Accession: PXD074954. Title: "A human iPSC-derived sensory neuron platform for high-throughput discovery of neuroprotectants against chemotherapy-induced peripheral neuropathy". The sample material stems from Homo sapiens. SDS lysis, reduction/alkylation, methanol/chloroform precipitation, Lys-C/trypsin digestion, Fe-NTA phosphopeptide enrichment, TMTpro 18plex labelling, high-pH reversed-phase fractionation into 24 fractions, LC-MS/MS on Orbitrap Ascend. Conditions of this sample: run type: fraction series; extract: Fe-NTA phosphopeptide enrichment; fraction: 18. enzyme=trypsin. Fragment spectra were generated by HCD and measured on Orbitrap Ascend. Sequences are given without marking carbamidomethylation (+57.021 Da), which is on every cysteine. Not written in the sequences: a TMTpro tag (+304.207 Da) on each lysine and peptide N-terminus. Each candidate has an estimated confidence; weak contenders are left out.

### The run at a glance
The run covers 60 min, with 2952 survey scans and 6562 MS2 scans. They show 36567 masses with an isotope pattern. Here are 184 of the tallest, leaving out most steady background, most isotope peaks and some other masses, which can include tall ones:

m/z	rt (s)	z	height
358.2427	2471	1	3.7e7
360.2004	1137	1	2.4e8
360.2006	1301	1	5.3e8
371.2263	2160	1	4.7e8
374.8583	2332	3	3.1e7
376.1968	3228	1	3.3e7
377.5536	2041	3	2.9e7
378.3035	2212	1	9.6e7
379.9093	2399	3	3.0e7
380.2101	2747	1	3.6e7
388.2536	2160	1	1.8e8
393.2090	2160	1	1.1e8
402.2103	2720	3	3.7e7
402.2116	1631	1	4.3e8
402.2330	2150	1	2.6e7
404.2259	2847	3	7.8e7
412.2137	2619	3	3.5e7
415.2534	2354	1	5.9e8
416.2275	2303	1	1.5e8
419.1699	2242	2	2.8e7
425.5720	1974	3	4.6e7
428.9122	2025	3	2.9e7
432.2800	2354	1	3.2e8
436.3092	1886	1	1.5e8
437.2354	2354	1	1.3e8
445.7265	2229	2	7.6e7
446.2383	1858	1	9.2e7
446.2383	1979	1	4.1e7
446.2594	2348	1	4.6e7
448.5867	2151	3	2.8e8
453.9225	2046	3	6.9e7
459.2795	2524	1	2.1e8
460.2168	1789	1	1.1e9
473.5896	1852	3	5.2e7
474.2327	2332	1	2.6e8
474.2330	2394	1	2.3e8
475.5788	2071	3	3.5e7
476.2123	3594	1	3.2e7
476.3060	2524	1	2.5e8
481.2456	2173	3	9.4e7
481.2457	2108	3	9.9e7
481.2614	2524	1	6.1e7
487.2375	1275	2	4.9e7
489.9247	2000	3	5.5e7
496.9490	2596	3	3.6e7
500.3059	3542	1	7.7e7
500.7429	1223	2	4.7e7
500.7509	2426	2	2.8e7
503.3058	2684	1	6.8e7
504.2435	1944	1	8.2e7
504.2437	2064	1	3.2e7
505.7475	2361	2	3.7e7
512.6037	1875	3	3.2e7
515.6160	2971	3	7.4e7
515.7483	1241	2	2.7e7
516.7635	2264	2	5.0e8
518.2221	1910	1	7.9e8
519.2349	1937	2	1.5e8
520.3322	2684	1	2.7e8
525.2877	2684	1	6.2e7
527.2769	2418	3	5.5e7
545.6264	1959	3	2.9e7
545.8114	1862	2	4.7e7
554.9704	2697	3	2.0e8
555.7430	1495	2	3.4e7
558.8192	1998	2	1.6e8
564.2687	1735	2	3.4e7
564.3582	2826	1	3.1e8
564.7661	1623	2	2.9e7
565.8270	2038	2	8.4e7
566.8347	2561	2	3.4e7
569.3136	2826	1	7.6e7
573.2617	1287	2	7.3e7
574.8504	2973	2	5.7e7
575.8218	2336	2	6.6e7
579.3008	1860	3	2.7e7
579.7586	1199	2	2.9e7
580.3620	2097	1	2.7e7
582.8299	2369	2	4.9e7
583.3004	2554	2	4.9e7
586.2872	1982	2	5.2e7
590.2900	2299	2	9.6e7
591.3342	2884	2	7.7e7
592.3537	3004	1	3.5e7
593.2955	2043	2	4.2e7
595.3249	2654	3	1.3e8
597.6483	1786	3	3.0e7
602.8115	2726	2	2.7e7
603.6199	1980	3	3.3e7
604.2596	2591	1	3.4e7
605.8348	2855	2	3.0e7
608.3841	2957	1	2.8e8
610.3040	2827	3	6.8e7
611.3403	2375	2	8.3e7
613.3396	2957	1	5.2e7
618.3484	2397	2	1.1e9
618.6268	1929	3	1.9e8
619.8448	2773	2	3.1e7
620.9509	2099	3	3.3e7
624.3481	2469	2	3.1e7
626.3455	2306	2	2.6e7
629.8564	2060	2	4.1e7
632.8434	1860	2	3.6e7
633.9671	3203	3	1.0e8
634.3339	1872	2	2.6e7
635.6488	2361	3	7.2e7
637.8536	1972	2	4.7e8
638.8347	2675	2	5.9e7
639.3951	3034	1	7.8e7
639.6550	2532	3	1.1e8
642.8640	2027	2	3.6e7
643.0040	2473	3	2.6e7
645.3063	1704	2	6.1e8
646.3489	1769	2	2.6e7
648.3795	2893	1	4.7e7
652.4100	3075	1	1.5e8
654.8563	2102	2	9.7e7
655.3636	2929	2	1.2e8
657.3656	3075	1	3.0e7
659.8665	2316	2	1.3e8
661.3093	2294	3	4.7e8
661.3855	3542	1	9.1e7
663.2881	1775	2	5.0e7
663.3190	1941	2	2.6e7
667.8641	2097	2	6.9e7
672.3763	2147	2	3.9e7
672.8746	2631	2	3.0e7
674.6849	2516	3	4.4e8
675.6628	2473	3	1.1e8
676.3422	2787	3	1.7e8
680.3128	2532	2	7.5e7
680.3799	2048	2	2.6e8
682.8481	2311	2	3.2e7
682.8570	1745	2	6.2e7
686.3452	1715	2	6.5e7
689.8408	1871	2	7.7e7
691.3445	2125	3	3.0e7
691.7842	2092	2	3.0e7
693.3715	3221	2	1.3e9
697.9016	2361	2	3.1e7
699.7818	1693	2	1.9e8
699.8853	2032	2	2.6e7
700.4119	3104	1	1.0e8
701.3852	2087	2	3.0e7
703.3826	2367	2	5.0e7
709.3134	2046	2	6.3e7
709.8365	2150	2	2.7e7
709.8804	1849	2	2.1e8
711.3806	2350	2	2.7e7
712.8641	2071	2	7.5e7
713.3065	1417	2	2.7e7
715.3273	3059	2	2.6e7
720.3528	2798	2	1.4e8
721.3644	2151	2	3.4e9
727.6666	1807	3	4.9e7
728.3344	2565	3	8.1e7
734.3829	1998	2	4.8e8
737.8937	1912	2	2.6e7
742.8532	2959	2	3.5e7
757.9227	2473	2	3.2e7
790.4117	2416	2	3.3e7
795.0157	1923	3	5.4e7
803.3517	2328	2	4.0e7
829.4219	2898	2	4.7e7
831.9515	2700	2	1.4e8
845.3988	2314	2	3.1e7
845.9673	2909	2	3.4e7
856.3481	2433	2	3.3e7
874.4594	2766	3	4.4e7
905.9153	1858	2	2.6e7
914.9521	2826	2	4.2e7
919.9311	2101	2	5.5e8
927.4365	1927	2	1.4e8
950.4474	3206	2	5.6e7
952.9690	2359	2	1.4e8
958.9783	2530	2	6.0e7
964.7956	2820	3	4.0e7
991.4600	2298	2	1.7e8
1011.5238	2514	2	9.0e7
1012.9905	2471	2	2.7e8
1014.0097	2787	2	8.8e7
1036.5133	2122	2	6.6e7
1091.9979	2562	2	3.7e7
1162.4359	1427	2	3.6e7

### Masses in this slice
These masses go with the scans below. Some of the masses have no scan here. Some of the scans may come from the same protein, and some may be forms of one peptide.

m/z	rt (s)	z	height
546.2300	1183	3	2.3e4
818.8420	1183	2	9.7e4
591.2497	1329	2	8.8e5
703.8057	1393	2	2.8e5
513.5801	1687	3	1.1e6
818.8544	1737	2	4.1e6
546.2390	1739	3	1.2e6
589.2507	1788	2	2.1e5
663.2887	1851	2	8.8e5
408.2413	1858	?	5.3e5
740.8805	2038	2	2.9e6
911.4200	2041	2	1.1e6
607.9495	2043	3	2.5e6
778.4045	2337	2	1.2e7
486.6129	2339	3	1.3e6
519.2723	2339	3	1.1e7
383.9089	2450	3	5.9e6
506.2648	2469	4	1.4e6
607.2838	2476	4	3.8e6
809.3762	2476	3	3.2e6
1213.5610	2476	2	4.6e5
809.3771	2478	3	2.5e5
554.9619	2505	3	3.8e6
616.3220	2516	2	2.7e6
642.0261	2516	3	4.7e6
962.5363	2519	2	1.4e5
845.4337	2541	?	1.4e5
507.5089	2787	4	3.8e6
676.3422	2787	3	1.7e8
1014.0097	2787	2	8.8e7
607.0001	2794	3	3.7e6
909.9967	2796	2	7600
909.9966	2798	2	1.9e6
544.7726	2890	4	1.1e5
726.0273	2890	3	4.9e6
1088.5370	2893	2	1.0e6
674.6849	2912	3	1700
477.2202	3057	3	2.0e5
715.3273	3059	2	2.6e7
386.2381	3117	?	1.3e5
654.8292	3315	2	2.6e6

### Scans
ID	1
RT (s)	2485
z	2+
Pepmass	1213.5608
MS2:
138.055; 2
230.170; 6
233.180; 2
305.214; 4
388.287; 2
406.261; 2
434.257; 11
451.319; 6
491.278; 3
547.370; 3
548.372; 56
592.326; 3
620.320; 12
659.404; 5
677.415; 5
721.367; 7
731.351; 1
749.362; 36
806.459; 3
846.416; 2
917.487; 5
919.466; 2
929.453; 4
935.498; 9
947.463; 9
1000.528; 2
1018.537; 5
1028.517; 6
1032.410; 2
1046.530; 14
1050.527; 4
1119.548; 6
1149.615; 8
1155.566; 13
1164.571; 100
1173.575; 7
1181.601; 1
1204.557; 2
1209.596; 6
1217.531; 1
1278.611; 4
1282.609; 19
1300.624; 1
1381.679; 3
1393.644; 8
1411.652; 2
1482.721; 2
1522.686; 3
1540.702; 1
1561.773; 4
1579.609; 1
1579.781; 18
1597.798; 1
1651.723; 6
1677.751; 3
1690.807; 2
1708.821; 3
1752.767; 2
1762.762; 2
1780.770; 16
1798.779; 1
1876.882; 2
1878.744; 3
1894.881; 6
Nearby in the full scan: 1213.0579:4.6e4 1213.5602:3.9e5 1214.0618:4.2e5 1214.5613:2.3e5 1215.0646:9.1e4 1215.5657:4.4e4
Interpreted peaks:
  1164.57 precursor-H3PO4 2+
  548.37 y2
  749.36 b4
  1282.61 y8-H3PO4
  1579.78 y11-H3PO4
  1780.77 b13-H3PO4
  1046.53 b7
  620.32 b3
  434.26 b1
  935.50 y5
  947.46 b6
  1393.64 b10-H3PO4
  721.37 a4
  1119.55 y7-H3PO4
  1894.88 y14-H3PO4
  1651.72 b12-H3PO4
  451.32 y1
  1028.52 b7-H2O
  1209.60 b8
  677.42 y3
  659.40 y3-H2O
  1018.54 a7
  917.49 y5-H2O
  1050.53 y6
  1278.61 b9-H3PO4
  305.21 whole tag
  929.45 b6-H2O
  592.33 a3
  1381.68 y9-H3PO4
  1708.82 y12-H3PO4
  491.28 b2
  1522.69 b11-H3PO4
  1878.74 b13
  1677.75 y11
  806.46 y4
  406.26 a1
  846.42 b5
  919.47 a6
  1482.72 y10-H3PO4
  1204.56 precursor-H2O 2+
  1217.53 y7
  731.35 b4-H2O
  1181.60 a8
Proposed peptides:
- EGEEPTVYS[Phospho]DEEEPK (confidence 0.99)

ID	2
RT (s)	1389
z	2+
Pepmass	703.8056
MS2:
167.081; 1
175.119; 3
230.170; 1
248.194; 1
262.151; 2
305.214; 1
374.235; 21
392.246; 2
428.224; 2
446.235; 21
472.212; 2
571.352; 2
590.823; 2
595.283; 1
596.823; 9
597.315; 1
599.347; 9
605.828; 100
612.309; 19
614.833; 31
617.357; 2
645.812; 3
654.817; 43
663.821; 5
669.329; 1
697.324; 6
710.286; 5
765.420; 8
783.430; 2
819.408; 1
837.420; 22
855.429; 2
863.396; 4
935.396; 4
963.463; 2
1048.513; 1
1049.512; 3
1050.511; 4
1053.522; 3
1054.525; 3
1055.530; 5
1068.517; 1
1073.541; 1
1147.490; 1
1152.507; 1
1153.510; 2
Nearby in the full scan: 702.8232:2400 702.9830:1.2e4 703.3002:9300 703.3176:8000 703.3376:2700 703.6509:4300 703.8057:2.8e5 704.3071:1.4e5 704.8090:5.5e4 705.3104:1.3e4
Interpreted peaks:
  654.82 precursor-H3PO4 2+
  837.42 y8-H3PO4
  446.24 y4
  612.31 y6-H3PO4
  599.35 b3-H3PO4
  697.32 b3
  710.29 y6
  935.40 y8
  863.40 b5-H3PO4
  175.12 y1
  262.15 y2
  428.22 y4-H2O
  472.21 b1
  669.33 a3
  305.21 whole tag
Proposed peptides:
- S[Phospho]PQPS[Phospho]PSSR (confidence 0.90)
- S[Phospho]PQPSPS[Phospho]SR (confidence 0.05)
Localization is not certain.

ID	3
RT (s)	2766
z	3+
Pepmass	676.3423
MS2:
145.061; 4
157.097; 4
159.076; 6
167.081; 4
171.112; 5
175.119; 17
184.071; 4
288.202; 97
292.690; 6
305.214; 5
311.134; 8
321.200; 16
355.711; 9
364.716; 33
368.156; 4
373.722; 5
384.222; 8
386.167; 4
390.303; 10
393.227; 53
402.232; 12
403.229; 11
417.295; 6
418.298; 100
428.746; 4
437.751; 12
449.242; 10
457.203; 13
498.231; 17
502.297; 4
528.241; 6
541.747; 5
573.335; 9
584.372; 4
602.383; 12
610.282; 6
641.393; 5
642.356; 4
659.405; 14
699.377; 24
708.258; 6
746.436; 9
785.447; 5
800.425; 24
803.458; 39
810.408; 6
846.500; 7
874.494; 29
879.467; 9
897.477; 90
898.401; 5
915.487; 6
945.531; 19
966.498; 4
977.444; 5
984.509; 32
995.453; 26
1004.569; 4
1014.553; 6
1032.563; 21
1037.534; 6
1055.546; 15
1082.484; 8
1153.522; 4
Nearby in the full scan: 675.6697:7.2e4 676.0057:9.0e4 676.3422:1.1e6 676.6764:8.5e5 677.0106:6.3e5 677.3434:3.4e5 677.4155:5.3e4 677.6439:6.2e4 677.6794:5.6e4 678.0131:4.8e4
Interpreted peaks:
  418.30 b1
  288.20 y2
  897.48 y9-H3PO4
  803.46 b6
  984.51 y10-H3PO4
  874.49 b7
  995.45 y9
  800.43 y8-H3PO4
  699.38 y7-H3PO4
  1032.56 b9
  945.53 b8
  175.12 y1
  498.23 y9 2+
  1055.55 y11-H3PO4
  659.41 b4
  457.20 int PSGSGA
  602.38 b3
  403.23 y3
  390.30 a1
  449.24 y9-H3PO4 2+
  746.44 b5
  573.34 y5
  1082.48 y10
  846.50 a7
  1014.55 b9-H2O
  159.08 int AS
  898.40 y8
  641.39 b4-H2O
  171.11 int AV
  541.75 y10 2+
  977.44 y9-H2O
  785.45 b6-H2O
  305.21 whole tag
  642.36 y6-H3PO4
  1153.52 y11
  502.30 y4
  145.06 int SG
  584.37 b3-H2O
  1004.57 a9
  386.17 int PSGSG
Proposed peptides:
- LPSGSGAASPTGS[Phospho]AVDIR (confidence 0.99)

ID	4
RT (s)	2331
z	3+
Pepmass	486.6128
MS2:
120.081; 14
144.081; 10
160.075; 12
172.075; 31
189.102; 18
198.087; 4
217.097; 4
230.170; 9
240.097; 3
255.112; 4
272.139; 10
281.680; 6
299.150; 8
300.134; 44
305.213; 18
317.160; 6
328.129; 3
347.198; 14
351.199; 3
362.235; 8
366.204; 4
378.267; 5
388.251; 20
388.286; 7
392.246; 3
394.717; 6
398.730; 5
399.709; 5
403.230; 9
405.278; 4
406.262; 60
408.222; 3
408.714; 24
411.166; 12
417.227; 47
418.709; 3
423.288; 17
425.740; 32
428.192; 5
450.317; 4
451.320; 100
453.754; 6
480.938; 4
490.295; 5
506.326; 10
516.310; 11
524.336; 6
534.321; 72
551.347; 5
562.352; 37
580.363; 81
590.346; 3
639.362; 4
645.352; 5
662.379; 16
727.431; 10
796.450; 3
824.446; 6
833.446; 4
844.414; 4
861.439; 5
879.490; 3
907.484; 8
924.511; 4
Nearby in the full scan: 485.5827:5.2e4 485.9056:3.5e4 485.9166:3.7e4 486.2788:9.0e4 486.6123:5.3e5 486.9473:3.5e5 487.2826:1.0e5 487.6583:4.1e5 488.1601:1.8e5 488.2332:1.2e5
Interpreted peaks:
  451.32 y1
  580.36 y2
  534.32 b2
  406.26 b1
  562.35 y2-H2O
  189.10 int S[Dehydrated]F-CO
  305.21 whole tag
  662.38 b3
  120.08 Imm-F
  516.31 b2-H2O
  506.33 a2
  727.43 y3
  907.48 y5-NH3
  281.68 y2-H2O 2+
  453.75 y5-H2O 2+
  378.27 a1
  645.35 b3-NH3
  398.73 y4 2+
  861.44 b5-NH3
  198.09 int QS[Dehydrated]
  480.94 precursor-NH3 3+
  217.10 int S[Dehydrated]F
  924.51 y5
  796.45 y4
Proposed peptides:
- TQQS[Dehydrated]FEK (confidence 0.90)

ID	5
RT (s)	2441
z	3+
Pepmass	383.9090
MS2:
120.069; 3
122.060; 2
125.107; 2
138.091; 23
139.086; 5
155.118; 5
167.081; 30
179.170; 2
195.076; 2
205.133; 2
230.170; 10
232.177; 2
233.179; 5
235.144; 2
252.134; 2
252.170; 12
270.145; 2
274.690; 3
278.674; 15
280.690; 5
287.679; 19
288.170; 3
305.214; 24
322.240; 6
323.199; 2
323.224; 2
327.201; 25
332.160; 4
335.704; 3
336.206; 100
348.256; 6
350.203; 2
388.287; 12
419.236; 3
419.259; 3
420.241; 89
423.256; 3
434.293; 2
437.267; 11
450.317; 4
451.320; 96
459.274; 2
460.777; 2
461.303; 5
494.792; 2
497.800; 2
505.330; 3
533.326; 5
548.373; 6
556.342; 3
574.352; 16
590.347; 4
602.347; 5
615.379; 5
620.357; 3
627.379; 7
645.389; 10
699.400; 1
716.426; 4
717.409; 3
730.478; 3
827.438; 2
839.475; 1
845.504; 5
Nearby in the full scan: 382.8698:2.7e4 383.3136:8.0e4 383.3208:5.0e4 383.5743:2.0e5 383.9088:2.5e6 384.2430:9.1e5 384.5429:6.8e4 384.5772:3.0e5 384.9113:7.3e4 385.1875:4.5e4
Interpreted peaks: no assignments
Proposed peptides: no reliable match

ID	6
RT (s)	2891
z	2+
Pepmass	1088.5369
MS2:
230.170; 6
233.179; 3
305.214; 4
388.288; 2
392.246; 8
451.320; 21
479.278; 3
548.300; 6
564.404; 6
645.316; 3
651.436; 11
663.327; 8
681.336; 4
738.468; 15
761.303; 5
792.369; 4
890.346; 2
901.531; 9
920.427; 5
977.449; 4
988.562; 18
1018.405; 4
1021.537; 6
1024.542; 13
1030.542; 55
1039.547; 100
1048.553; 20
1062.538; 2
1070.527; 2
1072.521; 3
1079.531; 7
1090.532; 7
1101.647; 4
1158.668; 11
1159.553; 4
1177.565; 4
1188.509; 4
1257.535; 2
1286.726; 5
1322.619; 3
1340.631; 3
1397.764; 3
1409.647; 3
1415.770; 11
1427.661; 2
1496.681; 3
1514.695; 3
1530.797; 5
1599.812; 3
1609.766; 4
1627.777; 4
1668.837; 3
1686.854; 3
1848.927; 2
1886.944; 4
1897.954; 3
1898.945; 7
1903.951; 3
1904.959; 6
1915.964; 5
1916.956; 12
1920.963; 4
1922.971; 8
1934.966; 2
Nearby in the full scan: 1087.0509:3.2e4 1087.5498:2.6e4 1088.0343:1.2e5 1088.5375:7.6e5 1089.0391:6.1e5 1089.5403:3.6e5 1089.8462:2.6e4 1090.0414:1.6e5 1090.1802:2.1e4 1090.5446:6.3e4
Interpreted peaks:
  1039.55 precursor-H3PO4 2+
  451.32 y1
  988.56 y6
  738.47 y4
  1158.67 y8
  1415.77 y10
  651.44 y3
  901.53 y5
  663.33 b4-H3PO4
  392.25 b1
  1079.53 precursor-H2O 2+
  1090.53 b8-H3PO4
  548.30 b3-H3PO4
  564.40 y2
  761.30 b4
  1286.73 y9
  1530.80 y11
  920.43 b6-H3PO4
  305.21 whole tag
  1627.78 b13-H3PO4
  1188.51 b8
  1177.57 b9-H3PO4
  1101.65 y7
  1018.41 b6
  792.37 b5-H3PO4
  977.45 b7-H3PO4
  1397.76 y10-H2O
  1340.63 b10-H3PO4
  479.28 b2
  1599.81 y12-H3PO4
  1686.85 y13-H3PO4
  1514.70 b12-H3PO4
  1257.54 b9-H2O
  890.35 b5
  1427.66 b11-H3PO4
Proposed peptides:
- SSS[Phospho]DEQGLSYSSLK (confidence 0.98)

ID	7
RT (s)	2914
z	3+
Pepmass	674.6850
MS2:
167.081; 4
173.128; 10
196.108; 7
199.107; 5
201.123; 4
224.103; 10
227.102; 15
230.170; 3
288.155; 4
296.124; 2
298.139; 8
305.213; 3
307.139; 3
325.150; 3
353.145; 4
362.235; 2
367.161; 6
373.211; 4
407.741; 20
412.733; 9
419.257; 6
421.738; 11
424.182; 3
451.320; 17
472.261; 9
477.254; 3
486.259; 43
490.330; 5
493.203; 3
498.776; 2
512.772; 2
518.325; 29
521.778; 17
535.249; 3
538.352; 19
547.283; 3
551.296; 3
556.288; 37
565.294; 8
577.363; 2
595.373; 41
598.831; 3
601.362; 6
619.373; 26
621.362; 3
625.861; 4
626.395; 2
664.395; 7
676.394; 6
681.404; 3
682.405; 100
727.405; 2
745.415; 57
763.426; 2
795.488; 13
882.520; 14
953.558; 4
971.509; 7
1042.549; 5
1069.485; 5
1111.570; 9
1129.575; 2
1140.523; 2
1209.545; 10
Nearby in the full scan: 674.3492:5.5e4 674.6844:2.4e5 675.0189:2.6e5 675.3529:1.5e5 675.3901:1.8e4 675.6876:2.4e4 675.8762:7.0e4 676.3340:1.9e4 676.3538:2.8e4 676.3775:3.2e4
Interpreted peaks:
  682.41 y4
  745.42 b6-H3PO4
  595.37 y3
  518.33 b3
  619.37 b4
  538.35 y2
  451.32 y1
  227.10 int PE
  882.52 y6
  795.49 y5
  173.13 int VT-CO
  1209.55 b10-H2O
  298.14 int PEA
  971.51 b8-H3PO4
  664.40 y4-H2O
  676.39 b5
  419.26 b2
  601.36 b4-H2O
  1042.55 b9-H3PO4
  490.33 a3
  199.11 int PE-CO
  1069.49 b8
  201.12 int VT
  288.16 int SIS
  953.56 y7
  305.21 whole tag
  1129.58 b10-H3PO4
  577.36 y3-H2O
  362.24 b1
  1140.52 b9
Proposed peptides:
- GGVTGS[Phospho]PEASISGSK (confidence 0.99)

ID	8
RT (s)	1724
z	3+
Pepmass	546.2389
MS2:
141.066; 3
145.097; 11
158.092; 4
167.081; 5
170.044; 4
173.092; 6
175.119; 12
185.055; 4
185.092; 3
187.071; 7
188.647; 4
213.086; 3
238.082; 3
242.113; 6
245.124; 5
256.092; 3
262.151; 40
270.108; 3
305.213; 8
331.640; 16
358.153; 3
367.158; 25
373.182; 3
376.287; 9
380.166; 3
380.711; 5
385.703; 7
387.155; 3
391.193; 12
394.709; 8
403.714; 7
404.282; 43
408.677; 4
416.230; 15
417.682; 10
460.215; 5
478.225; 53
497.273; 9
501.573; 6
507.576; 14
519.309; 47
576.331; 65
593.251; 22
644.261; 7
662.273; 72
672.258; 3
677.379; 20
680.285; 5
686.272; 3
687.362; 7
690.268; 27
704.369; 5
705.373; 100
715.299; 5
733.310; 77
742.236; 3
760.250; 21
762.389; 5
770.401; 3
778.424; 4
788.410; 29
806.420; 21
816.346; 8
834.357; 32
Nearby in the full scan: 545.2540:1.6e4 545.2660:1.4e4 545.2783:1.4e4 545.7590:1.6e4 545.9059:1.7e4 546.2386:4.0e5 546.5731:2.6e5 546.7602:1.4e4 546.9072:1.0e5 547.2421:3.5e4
Interpreted peaks:
  705.37 b4
  733.31 y7-H3PO4
  662.27 y6-H3PO4
  576.33 b3
  478.23 y4
  519.31 b2
  404.28 b1
  262.15 y2
  834.36 y8-H3PO4
  788.41 b5-H2O
  367.16 y7-H3PO4 2+
  593.25 y5
  806.42 b5
  760.25 y6
  677.38 a4
  331.64 y6-H3PO4 2+
  175.12 y1
  391.19 y3
  145.10 int TA-CO
  417.68 y8-H3PO4 2+
  376.29 a1
  305.21 whole tag
  187.07 int GE
  687.36 b4-H2O
  173.09 int TA
  245.12 y2-NH3
  460.22 y4-H2O
  158.09 y1-NH3
  778.42 a5
  742.24 y6-H2O
  373.18 y3-H2O
Proposed peptides:
- VDGETAS[Phospho]DSESR (confidence 0.99)

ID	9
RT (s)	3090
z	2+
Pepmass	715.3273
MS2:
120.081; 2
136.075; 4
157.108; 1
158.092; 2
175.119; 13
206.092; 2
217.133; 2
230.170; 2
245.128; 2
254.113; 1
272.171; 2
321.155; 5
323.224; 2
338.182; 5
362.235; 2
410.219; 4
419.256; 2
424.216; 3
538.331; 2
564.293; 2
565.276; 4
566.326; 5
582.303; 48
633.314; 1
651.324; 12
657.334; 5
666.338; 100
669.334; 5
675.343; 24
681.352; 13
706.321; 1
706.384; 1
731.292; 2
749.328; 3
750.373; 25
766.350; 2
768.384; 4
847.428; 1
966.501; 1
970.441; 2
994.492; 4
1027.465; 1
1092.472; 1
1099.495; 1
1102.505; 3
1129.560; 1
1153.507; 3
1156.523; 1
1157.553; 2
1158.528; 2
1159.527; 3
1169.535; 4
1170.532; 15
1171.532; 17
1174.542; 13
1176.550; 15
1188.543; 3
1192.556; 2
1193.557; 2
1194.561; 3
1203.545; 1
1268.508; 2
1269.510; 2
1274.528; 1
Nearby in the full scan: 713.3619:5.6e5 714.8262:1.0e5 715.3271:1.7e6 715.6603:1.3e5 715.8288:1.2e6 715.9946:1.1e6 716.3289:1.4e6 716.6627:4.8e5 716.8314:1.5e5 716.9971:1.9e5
Interpreted peaks:
  666.34 precursor-H3PO4 2+
  582.30 y4
  750.37 b5-H3PO4
  681.35 b4
  175.12 y1
  651.32 y5-H3PO4
  338.18 y2
  321.16 y2-NH3
  566.33 b3
  994.49 b7-H3PO4
  565.28 y4-NH3
  136.08 Imm-Y
  1157.55 b8-H3PO4
  120.08 Imm-F
  217.13 int PF-CO
  362.24 b1
  970.44 y8-H3PO4
  158.09 y1-NH3
  419.26 b2
  245.13 int PF
  564.29 y4-H2O
  538.33 a3
  766.35 y6-H3PO4
  731.29 y5-H2O
  1092.47 b7
  847.43 b6-H3PO4
  157.11 y1-H2O
  706.32 precursor-H2O 2+
Proposed peptides:
- GGFDS[Phospho]PFYR (confidence 0.99)

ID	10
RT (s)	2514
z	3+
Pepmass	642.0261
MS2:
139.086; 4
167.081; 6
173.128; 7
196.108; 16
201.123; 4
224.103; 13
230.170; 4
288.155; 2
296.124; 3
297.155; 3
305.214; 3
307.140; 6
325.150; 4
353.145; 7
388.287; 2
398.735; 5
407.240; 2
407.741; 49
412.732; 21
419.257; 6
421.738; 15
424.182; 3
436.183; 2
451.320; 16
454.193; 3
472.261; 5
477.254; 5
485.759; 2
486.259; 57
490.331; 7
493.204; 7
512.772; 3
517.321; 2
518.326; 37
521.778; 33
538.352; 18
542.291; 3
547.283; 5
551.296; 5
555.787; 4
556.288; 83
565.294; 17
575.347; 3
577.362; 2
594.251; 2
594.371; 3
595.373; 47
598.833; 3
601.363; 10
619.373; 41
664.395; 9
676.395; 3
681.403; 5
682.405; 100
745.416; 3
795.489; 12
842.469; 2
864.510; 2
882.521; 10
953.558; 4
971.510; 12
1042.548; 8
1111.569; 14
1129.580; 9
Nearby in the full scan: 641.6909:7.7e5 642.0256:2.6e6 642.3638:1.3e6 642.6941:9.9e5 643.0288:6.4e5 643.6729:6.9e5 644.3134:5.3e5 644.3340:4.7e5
Compared with scan 7, the neutral mass is about 97.98 Da lighter. Shared peaks include that scan's b5, y1, y2, y3, y4, y5, y6 and y7. Shifted by that mass: scan 7's b8 to 971.51, b9 to 1042.55.
Interpreted peaks:
  682.41 y4
  595.37 y3
  619.37 b4
  518.33 b3
  538.35 y2
  451.32 y1
  1111.57 b10-H2O
  224.10 int GS[Dehydrated]P
  971.51 b8
  795.49 y5
  882.52 y6
  601.36 b4-H2O
  664.40 y4-H2O
  1129.58 b10
  1042.55 b9
  490.33 a3
  353.15 int GS[Dehydrated]PE
  173.13 int VT-CO
  167.08 int S[Dehydrated]P
  419.26 b2
  139.09 int S[Dehydrated]P-CO
  953.56 y7
  325.15 int TGS[Dehydrated]P
  201.12 int VT
  296.12 int S[Dehydrated]PE
  676.40 b5
  305.21 whole tag
  745.42 b6
  842.47 b7
  577.36 y3-H2O
  288.16 int SIS
  864.51 y6-H2O
Proposed peptides:
- GGVTGS[Dehydrated]PEASISGSK (confidence 0.85)
- none of these (confidence 0.15)

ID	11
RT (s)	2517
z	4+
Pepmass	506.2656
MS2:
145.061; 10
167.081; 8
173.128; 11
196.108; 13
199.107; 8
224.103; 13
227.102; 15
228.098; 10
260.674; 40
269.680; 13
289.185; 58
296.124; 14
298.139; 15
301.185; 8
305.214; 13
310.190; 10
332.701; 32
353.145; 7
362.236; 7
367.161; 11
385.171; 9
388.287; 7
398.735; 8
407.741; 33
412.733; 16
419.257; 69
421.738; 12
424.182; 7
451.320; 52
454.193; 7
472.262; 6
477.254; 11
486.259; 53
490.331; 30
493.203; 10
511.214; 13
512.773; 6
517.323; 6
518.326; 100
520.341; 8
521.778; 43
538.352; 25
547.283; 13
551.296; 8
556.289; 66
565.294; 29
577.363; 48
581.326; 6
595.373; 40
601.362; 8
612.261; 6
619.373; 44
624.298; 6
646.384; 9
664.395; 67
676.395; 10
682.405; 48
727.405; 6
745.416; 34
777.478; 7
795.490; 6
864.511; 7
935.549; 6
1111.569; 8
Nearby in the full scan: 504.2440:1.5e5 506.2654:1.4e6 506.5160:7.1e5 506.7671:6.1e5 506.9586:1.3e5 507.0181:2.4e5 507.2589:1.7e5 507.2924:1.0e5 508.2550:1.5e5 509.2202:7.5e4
Same neutral mass as scan 7, in a different charge state, but 7 min earlier. The peaks in common include scan 7's b3, b4, b5, y1, y2, y3, y4 and y5.
Interpreted peaks:
  518.33 b3
  419.26 b2
  664.40 y4-H2O
  289.19 y3-H2O 2+
  451.32 y1
  577.36 y3-H2O
  682.41 y4
  619.37 b4
  595.37 y3
  260.67 y2-H2O 2+
  745.42 b6-H3PO4
  332.70 y4-H2O 2+
  490.33 a3
  538.35 y2
  227.10 int PE
  298.14 int PEA
  269.68 y2 2+
  305.21 whole tag
  145.06 int SG
  676.40 b5
  385.17 int PEAS
  601.36 b4-H2O
  520.34 y2-H2O
  199.11 int PE-CO
  864.51 y6-H2O
  362.24 b1
  777.48 y5-H2O
  581.33 y9-H2O 2+
  795.49 y5
  935.55 y7-H2O
Proposed peptides:
- GGVTGS[Phospho]PEASISGSK (confidence 0.99)

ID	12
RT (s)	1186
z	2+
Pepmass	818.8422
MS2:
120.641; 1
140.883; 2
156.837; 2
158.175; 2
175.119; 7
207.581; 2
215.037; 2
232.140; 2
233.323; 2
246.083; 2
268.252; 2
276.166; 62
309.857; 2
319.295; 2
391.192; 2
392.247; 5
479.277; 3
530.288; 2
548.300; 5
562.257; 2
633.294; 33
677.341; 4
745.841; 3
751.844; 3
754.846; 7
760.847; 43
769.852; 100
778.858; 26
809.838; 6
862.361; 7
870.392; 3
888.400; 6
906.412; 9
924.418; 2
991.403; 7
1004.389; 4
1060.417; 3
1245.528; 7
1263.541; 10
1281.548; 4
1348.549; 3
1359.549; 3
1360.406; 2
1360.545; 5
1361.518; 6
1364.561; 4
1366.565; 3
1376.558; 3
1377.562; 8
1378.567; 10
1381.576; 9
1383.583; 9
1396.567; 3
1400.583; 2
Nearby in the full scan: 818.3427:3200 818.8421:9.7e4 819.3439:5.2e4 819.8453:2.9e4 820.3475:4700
Interpreted peaks:
  769.85 precursor-H3PO4 2+
  276.17 y2
  633.29 y6
  1263.54 b11-H3PO4
  906.41 b7-H3PO4
  862.36 y9
  991.40 y10
  175.12 y1
  809.84 precursor-H2O 2+
  1361.52 b11
  392.25 b1
  548.30 b3-H3PO4
  1004.39 b7
  677.34 b4-H3PO4
  1060.42 y11-H3PO4
  479.28 b2
  562.26 y5
  391.19 y3
Proposed peptides:
- SSS[Phospho]EGGDAGNDTR (confidence 0.98)

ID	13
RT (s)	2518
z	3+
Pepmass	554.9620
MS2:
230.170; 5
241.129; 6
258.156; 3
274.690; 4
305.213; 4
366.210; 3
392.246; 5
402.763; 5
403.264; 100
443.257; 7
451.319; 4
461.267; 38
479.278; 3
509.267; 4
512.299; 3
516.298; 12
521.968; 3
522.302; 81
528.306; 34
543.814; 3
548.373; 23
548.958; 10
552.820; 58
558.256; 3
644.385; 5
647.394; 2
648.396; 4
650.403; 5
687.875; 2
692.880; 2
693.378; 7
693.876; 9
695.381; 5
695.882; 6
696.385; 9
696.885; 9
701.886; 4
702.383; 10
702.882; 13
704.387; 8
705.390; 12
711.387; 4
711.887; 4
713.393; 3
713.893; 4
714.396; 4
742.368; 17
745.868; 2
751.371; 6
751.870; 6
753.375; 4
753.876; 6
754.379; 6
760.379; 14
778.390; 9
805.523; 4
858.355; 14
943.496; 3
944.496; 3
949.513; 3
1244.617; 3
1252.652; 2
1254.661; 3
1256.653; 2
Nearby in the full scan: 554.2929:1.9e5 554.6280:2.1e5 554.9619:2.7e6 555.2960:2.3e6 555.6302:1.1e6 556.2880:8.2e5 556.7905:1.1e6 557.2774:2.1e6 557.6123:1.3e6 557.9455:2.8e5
Interpreted peaks:
  403.26 y4 2+
  522.30 precursor-H3PO4 3+
  552.82 y7 2+
  461.27 b2-H3PO4
  548.37 y2
  858.36 b5
  760.38 b5-H3PO4
  548.96 precursor-H2O 3+
  392.25 b1
  305.21 whole tag
  451.32 y1
  274.69 y2 2+
  805.52 y4
  509.27 b7-H3PO4 2+
  543.81 y7-H2O 2+
  258.16 int TR
  558.26 b7 2+
Proposed peptides:
- SS[Phospho]PSDTRPK (confidence 0.80)
- SSPS[Phospho]DTRPK (confidence 0.15)
Localization is not certain.

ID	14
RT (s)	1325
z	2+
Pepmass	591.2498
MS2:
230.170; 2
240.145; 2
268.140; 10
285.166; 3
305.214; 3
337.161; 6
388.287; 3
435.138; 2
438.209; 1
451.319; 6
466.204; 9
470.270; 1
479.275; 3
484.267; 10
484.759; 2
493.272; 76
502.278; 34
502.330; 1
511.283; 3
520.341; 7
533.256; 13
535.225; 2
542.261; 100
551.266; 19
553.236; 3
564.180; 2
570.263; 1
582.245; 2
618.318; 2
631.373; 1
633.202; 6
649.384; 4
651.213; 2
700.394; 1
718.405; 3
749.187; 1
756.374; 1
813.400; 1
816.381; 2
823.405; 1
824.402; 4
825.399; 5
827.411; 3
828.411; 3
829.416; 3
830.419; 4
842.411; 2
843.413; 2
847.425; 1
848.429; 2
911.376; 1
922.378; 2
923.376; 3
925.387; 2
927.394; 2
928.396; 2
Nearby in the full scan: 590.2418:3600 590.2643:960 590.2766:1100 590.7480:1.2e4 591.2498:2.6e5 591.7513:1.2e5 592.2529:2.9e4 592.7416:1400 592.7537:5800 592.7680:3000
Interpreted peaks: no assignments
Proposed peptides: unassigned

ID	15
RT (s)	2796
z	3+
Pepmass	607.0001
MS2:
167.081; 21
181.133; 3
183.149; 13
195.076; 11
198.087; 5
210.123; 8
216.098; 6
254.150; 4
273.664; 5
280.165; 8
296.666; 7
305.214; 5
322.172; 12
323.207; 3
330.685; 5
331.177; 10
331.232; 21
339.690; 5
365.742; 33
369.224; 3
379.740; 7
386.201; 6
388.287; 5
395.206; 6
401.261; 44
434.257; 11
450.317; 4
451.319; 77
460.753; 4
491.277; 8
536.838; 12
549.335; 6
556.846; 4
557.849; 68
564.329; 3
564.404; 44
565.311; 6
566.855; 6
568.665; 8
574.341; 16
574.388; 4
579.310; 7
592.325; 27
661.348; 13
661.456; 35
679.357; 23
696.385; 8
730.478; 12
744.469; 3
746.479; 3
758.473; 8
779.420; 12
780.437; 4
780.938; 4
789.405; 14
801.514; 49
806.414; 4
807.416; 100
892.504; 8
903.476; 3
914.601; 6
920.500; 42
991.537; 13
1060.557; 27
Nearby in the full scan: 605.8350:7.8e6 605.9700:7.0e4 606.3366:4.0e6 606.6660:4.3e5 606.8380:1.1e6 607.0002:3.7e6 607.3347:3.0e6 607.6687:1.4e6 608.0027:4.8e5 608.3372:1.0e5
Interpreted peaks:
  807.42 b5
  451.32 y1
  801.51 y5-H3PO4
  401.26 y5-H3PO4 2+
  564.40 y2
  920.50 b6
  661.46 y3
  365.74 y4-H3PO4 2+
  592.33 b3
  1060.56 b8-H3PO4
  679.36 b4
  331.23 y3 2+
  574.34 precursor-H3PO4 3+
  789.41 b5-H2O
  661.35 b4-H2O
  991.54 b7
  779.42 a5
  730.48 y4-H3PO4
  434.26 b1
  491.28 b2
  892.50 a6
  216.10 int SQ
  914.60 y6-H3PO4
  305.21 whole tag
  198.09 int SQ-H2O
  903.48 b6-NH3
  564.33 a3
Proposed peptides:
- EGTSQLAS[Phospho]PLK (confidence 0.99)

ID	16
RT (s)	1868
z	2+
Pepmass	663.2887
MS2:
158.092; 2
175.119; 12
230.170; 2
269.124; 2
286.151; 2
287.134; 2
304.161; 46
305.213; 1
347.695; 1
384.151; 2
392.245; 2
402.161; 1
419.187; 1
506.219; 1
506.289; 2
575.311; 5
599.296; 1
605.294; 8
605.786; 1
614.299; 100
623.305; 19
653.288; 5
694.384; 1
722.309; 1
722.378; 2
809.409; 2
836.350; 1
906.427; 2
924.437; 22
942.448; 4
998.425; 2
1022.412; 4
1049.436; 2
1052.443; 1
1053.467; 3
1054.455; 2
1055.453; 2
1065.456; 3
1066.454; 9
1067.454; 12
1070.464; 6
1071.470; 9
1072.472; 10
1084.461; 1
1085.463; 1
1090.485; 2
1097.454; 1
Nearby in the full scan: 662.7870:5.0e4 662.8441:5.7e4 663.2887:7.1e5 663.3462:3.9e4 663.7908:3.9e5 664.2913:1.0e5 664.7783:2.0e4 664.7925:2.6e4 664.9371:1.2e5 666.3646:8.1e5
Interpreted peaks:
  614.30 precursor-H3PO4 2+
  304.16 y2
  924.44 b6-H3PO4
  175.12 y1
  653.29 y5
  575.31 b3-H3PO4
  1022.41 b6
  722.38 b4-H3PO4
  392.25 b1
  287.13 y2-NH3
  286.15 y2-H2O
  506.29 b2
  809.41 b5-H3PO4
  158.09 y1-NH3
  305.21 whole tag
  836.35 y7-H3PO4
  402.16 y3-NH3
  419.19 y3
  722.31 y6-H3PO4
  506.22 y4
Proposed peptides:
- SNS[Phospho]FSDER (confidence 0.99)

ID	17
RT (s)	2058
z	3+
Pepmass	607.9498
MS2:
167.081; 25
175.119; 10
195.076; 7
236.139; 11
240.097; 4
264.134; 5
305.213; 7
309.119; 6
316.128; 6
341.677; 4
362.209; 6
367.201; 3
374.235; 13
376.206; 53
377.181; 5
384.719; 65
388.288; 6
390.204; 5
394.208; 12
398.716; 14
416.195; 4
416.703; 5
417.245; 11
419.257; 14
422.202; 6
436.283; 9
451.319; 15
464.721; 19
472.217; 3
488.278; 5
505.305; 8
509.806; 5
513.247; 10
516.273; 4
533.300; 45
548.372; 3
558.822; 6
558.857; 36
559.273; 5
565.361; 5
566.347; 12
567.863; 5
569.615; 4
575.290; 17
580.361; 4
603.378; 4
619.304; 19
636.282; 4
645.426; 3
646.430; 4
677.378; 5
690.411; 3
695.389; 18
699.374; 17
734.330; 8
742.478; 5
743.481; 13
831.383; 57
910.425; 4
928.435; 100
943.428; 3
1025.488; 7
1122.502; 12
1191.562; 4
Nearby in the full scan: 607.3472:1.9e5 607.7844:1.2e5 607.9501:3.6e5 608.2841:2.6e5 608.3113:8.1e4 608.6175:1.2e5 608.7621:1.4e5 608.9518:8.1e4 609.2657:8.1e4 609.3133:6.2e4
Interpreted peaks:
  928.44 y8
  831.38 y7
  533.30 b2
  464.72 y8 2+
  619.30 y5
  699.37 b4-H3PO4
  575.29 precursor-H3PO4 3+
  419.26 b1
  417.25 y3
  175.12 y1
  513.25 y9 2+
  734.33 y6
  505.31 a2
  1025.49 y9
  305.21 whole tag
  1191.56 y11-H3PO4
  910.43 y8-H2O
  416.20 y7 2+
  516.27 b2-NH3
Proposed peptides:
- NNPS[Phospho]PPPDSDLER (confidence 0.99)

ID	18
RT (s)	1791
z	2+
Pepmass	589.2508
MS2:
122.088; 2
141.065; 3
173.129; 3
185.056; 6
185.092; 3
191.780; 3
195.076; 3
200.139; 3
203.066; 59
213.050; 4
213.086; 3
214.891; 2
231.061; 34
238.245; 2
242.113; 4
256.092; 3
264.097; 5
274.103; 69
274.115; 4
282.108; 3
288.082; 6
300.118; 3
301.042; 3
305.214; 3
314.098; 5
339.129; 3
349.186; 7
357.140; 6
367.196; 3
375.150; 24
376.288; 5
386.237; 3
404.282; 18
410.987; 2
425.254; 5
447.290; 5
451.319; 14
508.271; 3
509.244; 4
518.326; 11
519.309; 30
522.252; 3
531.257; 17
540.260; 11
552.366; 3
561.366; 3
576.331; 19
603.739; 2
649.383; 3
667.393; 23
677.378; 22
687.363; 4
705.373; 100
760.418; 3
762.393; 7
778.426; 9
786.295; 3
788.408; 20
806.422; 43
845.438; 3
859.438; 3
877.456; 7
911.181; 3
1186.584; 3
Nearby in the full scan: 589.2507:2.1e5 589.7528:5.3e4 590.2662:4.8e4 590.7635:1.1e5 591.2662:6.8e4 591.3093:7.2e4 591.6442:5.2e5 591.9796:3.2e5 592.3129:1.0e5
Compared with scan 8, this peptide measures about 459.21 Da lighter. Recurring here: that scan's b1, b2, b3, b4 and b5. Moved by the same mass: that scan's y6 to 301.04 (y2 here).
Interpreted peaks:
  705.37 b4
  274.10 y3-H3PO4
  203.07 y2-H3PO4
  806.42 b5
  519.31 b2
  375.15 y4-H3PO4
  677.38 a4
  788.41 b5-H2O
  576.33 b3
  404.28 b1
  540.26 precursor-H3PO4 2+
  778.43 a5
  877.46 b6
  376.29 a1
  687.36 b4-H2O
  301.04 y2
  305.21 whole tag
Proposed peptides:
- VDGETAS[Phospho]D (confidence 0.99)

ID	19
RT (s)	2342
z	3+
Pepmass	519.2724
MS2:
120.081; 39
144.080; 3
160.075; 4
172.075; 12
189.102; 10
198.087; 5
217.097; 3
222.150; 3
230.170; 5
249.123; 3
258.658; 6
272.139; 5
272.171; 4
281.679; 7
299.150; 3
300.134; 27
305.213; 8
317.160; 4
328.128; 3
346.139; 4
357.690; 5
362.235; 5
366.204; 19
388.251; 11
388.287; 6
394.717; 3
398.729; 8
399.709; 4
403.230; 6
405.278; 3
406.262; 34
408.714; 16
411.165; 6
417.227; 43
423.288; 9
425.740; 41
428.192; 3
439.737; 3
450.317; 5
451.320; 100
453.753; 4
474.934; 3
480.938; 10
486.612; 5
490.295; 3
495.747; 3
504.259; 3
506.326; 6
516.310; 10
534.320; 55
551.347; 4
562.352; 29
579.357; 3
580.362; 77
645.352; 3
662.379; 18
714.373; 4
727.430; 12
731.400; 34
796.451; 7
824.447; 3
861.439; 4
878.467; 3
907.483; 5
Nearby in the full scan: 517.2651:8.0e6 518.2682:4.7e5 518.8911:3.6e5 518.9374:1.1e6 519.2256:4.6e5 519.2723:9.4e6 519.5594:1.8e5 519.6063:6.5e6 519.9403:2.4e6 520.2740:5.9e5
Relative to scan 4, the neutral mass is about 97.98 Da heavier. Recurring here: that scan's b1, b2, b3, y1, y2 and y3.
Interpreted peaks:
  451.32 y1
  580.36 y2
  534.32 b2
  120.08 Imm-F
  406.26 b1
  731.40 b4-H3PO4
  562.35 y2-H2O
  662.38 b3
  727.43 y3
  516.31 b2-H2O
  305.21 whole tag
  398.73 y4-H3PO4 2+
  281.68 y2-H2O 2+
  796.45 y4-H3PO4
  506.33 a2
  486.61 precursor-H3PO4 3+
  878.47 b5-H3PO4
  645.35 b3-NH3
Proposed peptides:
- TQQS[Phospho]FEK (confidence 0.99)

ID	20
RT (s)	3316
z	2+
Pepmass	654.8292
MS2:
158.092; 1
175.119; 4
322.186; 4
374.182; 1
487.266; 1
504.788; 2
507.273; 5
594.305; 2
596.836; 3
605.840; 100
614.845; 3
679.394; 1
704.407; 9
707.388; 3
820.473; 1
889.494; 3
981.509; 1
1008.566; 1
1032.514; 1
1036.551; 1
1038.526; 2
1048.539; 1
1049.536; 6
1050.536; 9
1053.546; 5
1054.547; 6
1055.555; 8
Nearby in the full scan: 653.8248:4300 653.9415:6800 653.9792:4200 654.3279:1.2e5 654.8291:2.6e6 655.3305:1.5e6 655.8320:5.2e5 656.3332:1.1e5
Interpreted peaks:
  605.84 precursor-H3PO4 2+
  704.41 y6-H3PO4
  507.27 b2
  322.19 y2
  175.12 y1
  707.39 b4
  889.49 b6-H3PO4
  594.31 b3
  820.47 b5
  158.09 y1-NH3
  679.39 a4
Proposed peptides:
- SDSLLS[Phospho]FR (confidence 0.99)

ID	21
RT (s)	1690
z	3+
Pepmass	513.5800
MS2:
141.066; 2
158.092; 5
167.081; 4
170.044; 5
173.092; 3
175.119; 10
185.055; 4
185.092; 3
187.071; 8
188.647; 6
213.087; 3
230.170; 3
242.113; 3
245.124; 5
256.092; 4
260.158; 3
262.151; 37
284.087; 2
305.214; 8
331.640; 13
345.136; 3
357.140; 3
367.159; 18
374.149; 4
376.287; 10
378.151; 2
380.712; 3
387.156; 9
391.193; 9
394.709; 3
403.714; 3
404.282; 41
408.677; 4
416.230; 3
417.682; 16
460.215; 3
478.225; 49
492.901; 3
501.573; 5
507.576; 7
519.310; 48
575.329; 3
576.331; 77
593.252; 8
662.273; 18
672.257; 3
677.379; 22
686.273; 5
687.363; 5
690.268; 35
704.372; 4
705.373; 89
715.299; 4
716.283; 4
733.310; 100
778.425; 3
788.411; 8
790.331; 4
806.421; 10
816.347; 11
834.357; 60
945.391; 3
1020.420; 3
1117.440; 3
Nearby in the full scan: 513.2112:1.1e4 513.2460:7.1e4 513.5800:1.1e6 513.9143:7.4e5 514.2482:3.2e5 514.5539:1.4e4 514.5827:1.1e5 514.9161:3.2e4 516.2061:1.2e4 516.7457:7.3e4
Relative to scan 8, this peptide measures about 97.98 Da lighter. Recurring here: that scan's b3, b4, b5, y1, y2, y3, y4 and y5. Moved by the same mass: that scan's y6 to 662.27.
Interpreted peaks:
  733.31 y7
  705.37 b4
  576.33 b3
  834.36 y8
  478.23 y4
  519.31 b2
  404.28 b1
  262.15 y2
  677.38 a4
  367.16 y7 2+
  662.27 y6
  417.68 y8 2+
  331.64 y6 2+
  816.35 y8-H2O
  806.42 b5
  175.12 y1
  376.29 a1
  391.19 y3
  187.07 int GE
  788.41 b5-H2O
  593.25 y5
  305.21 whole tag
  507.58 precursor-H2O 3+
  245.12 y2-NH3
  158.09 y1-NH3
  687.36 b4-H2O
  715.30 y7-H2O
  256.09 int AS[Dehydrated]D
  408.68 y8-H2O 2+
  716.28 y7-NH3
  185.06 int S[Dehydrated]D
  945.39 y9-H2O
  173.09 int TA
  242.11 int TAS[Dehydrated]
  1020.42 y10
  460.22 y4-H2O
  357.14 int TAS[Dehydrated]D
  778.43 a5
  1117.44 y11-H2O
  141.07 int AS[Dehydrated]
Proposed peptides:
- VDGETAS[Dehydrated]DSESR (confidence 0.90)

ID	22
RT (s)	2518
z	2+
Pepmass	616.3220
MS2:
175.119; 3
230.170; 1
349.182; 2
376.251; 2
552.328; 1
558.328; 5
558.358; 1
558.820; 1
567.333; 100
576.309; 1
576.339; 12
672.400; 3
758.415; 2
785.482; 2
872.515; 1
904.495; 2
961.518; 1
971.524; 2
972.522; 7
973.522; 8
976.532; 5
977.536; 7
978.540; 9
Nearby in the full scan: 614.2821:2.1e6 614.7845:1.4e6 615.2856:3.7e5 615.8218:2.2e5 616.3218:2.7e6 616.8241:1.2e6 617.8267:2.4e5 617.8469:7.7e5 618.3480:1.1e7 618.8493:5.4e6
Interpreted peaks:
  567.33 precursor-H3PO4 2+
  175.12 y1
  672.40 b4-H3PO4
  376.25 b1
  758.42 y7-H3PO4
  785.48 b5-H3PO4
  349.18 y3
  872.52 b6-H3PO4
  576.31 y5
  558.36 b3-H3PO4
Proposed peptides:
- ALS[Phospho]NLSSR (confidence 0.99)

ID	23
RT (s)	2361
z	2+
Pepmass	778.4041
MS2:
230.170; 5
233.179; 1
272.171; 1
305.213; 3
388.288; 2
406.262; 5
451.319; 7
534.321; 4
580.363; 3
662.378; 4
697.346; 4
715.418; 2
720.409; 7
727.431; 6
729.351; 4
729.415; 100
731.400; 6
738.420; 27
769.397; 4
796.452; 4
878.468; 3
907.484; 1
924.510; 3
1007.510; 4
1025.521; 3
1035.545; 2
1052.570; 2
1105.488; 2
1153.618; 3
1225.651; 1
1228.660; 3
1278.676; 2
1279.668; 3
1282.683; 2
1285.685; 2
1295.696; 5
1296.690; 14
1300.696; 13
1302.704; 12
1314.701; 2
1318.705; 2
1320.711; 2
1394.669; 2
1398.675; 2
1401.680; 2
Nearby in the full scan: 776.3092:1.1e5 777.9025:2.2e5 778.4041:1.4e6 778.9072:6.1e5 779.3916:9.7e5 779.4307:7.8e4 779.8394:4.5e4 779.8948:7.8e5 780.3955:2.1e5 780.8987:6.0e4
The same neutral mass as scan 19, at another charge and at about the same time. The peaks in common include scan 19's b1, b2, b3, y1, y2 and y3.
Interpreted peaks:
  729.42 precursor-H3PO4 2+
  451.32 y1
  731.40 b4-H3PO4
  727.43 y3
  406.26 b1
  534.32 b2
  796.45 y4-H3PO4
  1007.51 b6-H3PO4
  662.38 b3
  769.40 precursor-H2O 2+
  305.21 whole tag
  580.36 y2
  924.51 y5-H3PO4
  878.47 b5-H3PO4
  1052.57 y6-H3PO4
  1105.49 b6
Proposed peptides:
- TQQS[Phospho]FEK (confidence 0.99)

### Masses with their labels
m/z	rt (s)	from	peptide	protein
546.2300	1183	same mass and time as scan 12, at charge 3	SSS[Phospho]EGGDAGNDTR	HDGFL3
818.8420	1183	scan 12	SSS[Phospho]EGGDAGNDTR	HDGFL3
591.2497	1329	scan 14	unknown	-
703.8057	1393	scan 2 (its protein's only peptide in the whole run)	S[Phospho]PQPS[Phospho]PSSR (site uncertain)	FARP2 (rests on one peptide)
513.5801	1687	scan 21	VDGETAS[Dehydrated]DSESR	CDS2
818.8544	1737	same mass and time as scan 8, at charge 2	VDGETAS[Phospho]DSESR	CDS2
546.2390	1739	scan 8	VDGETAS[Phospho]DSESR	CDS2
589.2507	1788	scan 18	VDGETAS[Phospho]D	CDS2
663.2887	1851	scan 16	SNS[Phospho]FSDER	AHNAK
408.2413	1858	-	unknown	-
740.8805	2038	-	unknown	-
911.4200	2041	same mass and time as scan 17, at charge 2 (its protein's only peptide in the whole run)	NNPS[Phospho]PPPDSDLER	EYA1 (or a close relative) (rests on one peptide)
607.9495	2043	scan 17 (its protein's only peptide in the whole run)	NNPS[Phospho]PPPDSDLER	EYA1 (or a close relative) (rests on one peptide)
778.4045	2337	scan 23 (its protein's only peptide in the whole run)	TQQS[Phospho]FEK	UBAP2L (rests on one peptide)
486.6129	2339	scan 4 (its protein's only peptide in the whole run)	TQQS[Dehydrated]FEK	UBAP2L (rests on one peptide)
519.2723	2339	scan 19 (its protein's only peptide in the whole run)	TQQS[Phospho]FEK	UBAP2L (rests on one peptide)
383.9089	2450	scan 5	unknown	-
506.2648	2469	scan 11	GGVTGS[Phospho]PEASISGSK	AHNAK
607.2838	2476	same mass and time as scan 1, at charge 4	EGEEPTVYS[Phospho]DEEEPK	PGRMC1
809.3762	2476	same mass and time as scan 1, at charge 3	EGEEPTVYS[Phospho]DEEEPK	PGRMC1
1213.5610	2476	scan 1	EGEEPTVYS[Phospho]DEEEPK	PGRMC1
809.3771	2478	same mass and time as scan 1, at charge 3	EGEEPTVYS[Phospho]DEEEPK	PGRMC1
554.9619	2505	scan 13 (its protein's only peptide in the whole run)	SS[Phospho]PSDTRPK (site uncertain)	PHF6 (rests on one peptide)
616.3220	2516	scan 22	ALS[Phospho]NLSSR	CDS2
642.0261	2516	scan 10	GGVTGS[Dehydrated]PEASISGSK	AHNAK
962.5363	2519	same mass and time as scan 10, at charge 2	GGVTGS[Dehydrated]PEASISGSK	AHNAK
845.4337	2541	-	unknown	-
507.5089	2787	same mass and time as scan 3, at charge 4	LPSGSGAASPTGS[Phospho]AVDIR	AHNAK
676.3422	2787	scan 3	LPSGSGAASPTGS[Phospho]AVDIR	AHNAK
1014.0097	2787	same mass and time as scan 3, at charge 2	LPSGSGAASPTGS[Phospho]AVDIR	AHNAK
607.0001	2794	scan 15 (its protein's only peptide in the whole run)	EGTSQLAS[Phospho]PLK	PLCH1 (rests on one peptide)
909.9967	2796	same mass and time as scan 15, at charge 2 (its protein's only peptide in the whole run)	EGTSQLAS[Phospho]PLK	PLCH1 (rests on one peptide)
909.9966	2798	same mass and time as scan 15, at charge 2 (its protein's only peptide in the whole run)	EGTSQLAS[Phospho]PLK	PLCH1 (rests on one peptide)
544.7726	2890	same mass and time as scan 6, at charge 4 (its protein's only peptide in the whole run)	SSS[Phospho]DEQGLSYSSLK	IL1RAP (rests on one peptide)
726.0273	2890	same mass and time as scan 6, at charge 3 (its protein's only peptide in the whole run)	SSS[Phospho]DEQGLSYSSLK	IL1RAP (rests on one peptide)
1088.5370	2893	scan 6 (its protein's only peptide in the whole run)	SSS[Phospho]DEQGLSYSSLK	IL1RAP (rests on one peptide)
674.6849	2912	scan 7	GGVTGS[Phospho]PEASISGSK	AHNAK
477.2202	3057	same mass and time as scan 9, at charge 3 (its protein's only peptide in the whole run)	GGFDS[Phospho]PFYR	TSC1 (rests on one peptide)
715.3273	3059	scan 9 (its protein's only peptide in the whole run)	GGFDS[Phospho]PFYR	TSC1 (rests on one peptide)
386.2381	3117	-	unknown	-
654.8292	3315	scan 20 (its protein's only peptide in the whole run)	SDSLLS[Phospho]FR	CDC42EP1 (rests on one peptide)

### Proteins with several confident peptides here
- Scans 3, 7, 10, 11 and 16: 3 peptides of Neuroblast differentiation-associated protein AHNAK (AHNAK, Q09666). These scans cover residues 208-225, 5726-5740 and 5780-5787 of its 5890 residues.
- Scans 8, 18, 21 and 22: 3 peptides of Phosphatidate cytidylyltransferase 2 (CDS2, O95674). These scans cover residues 27-38 and 58-65 of its 445 residues.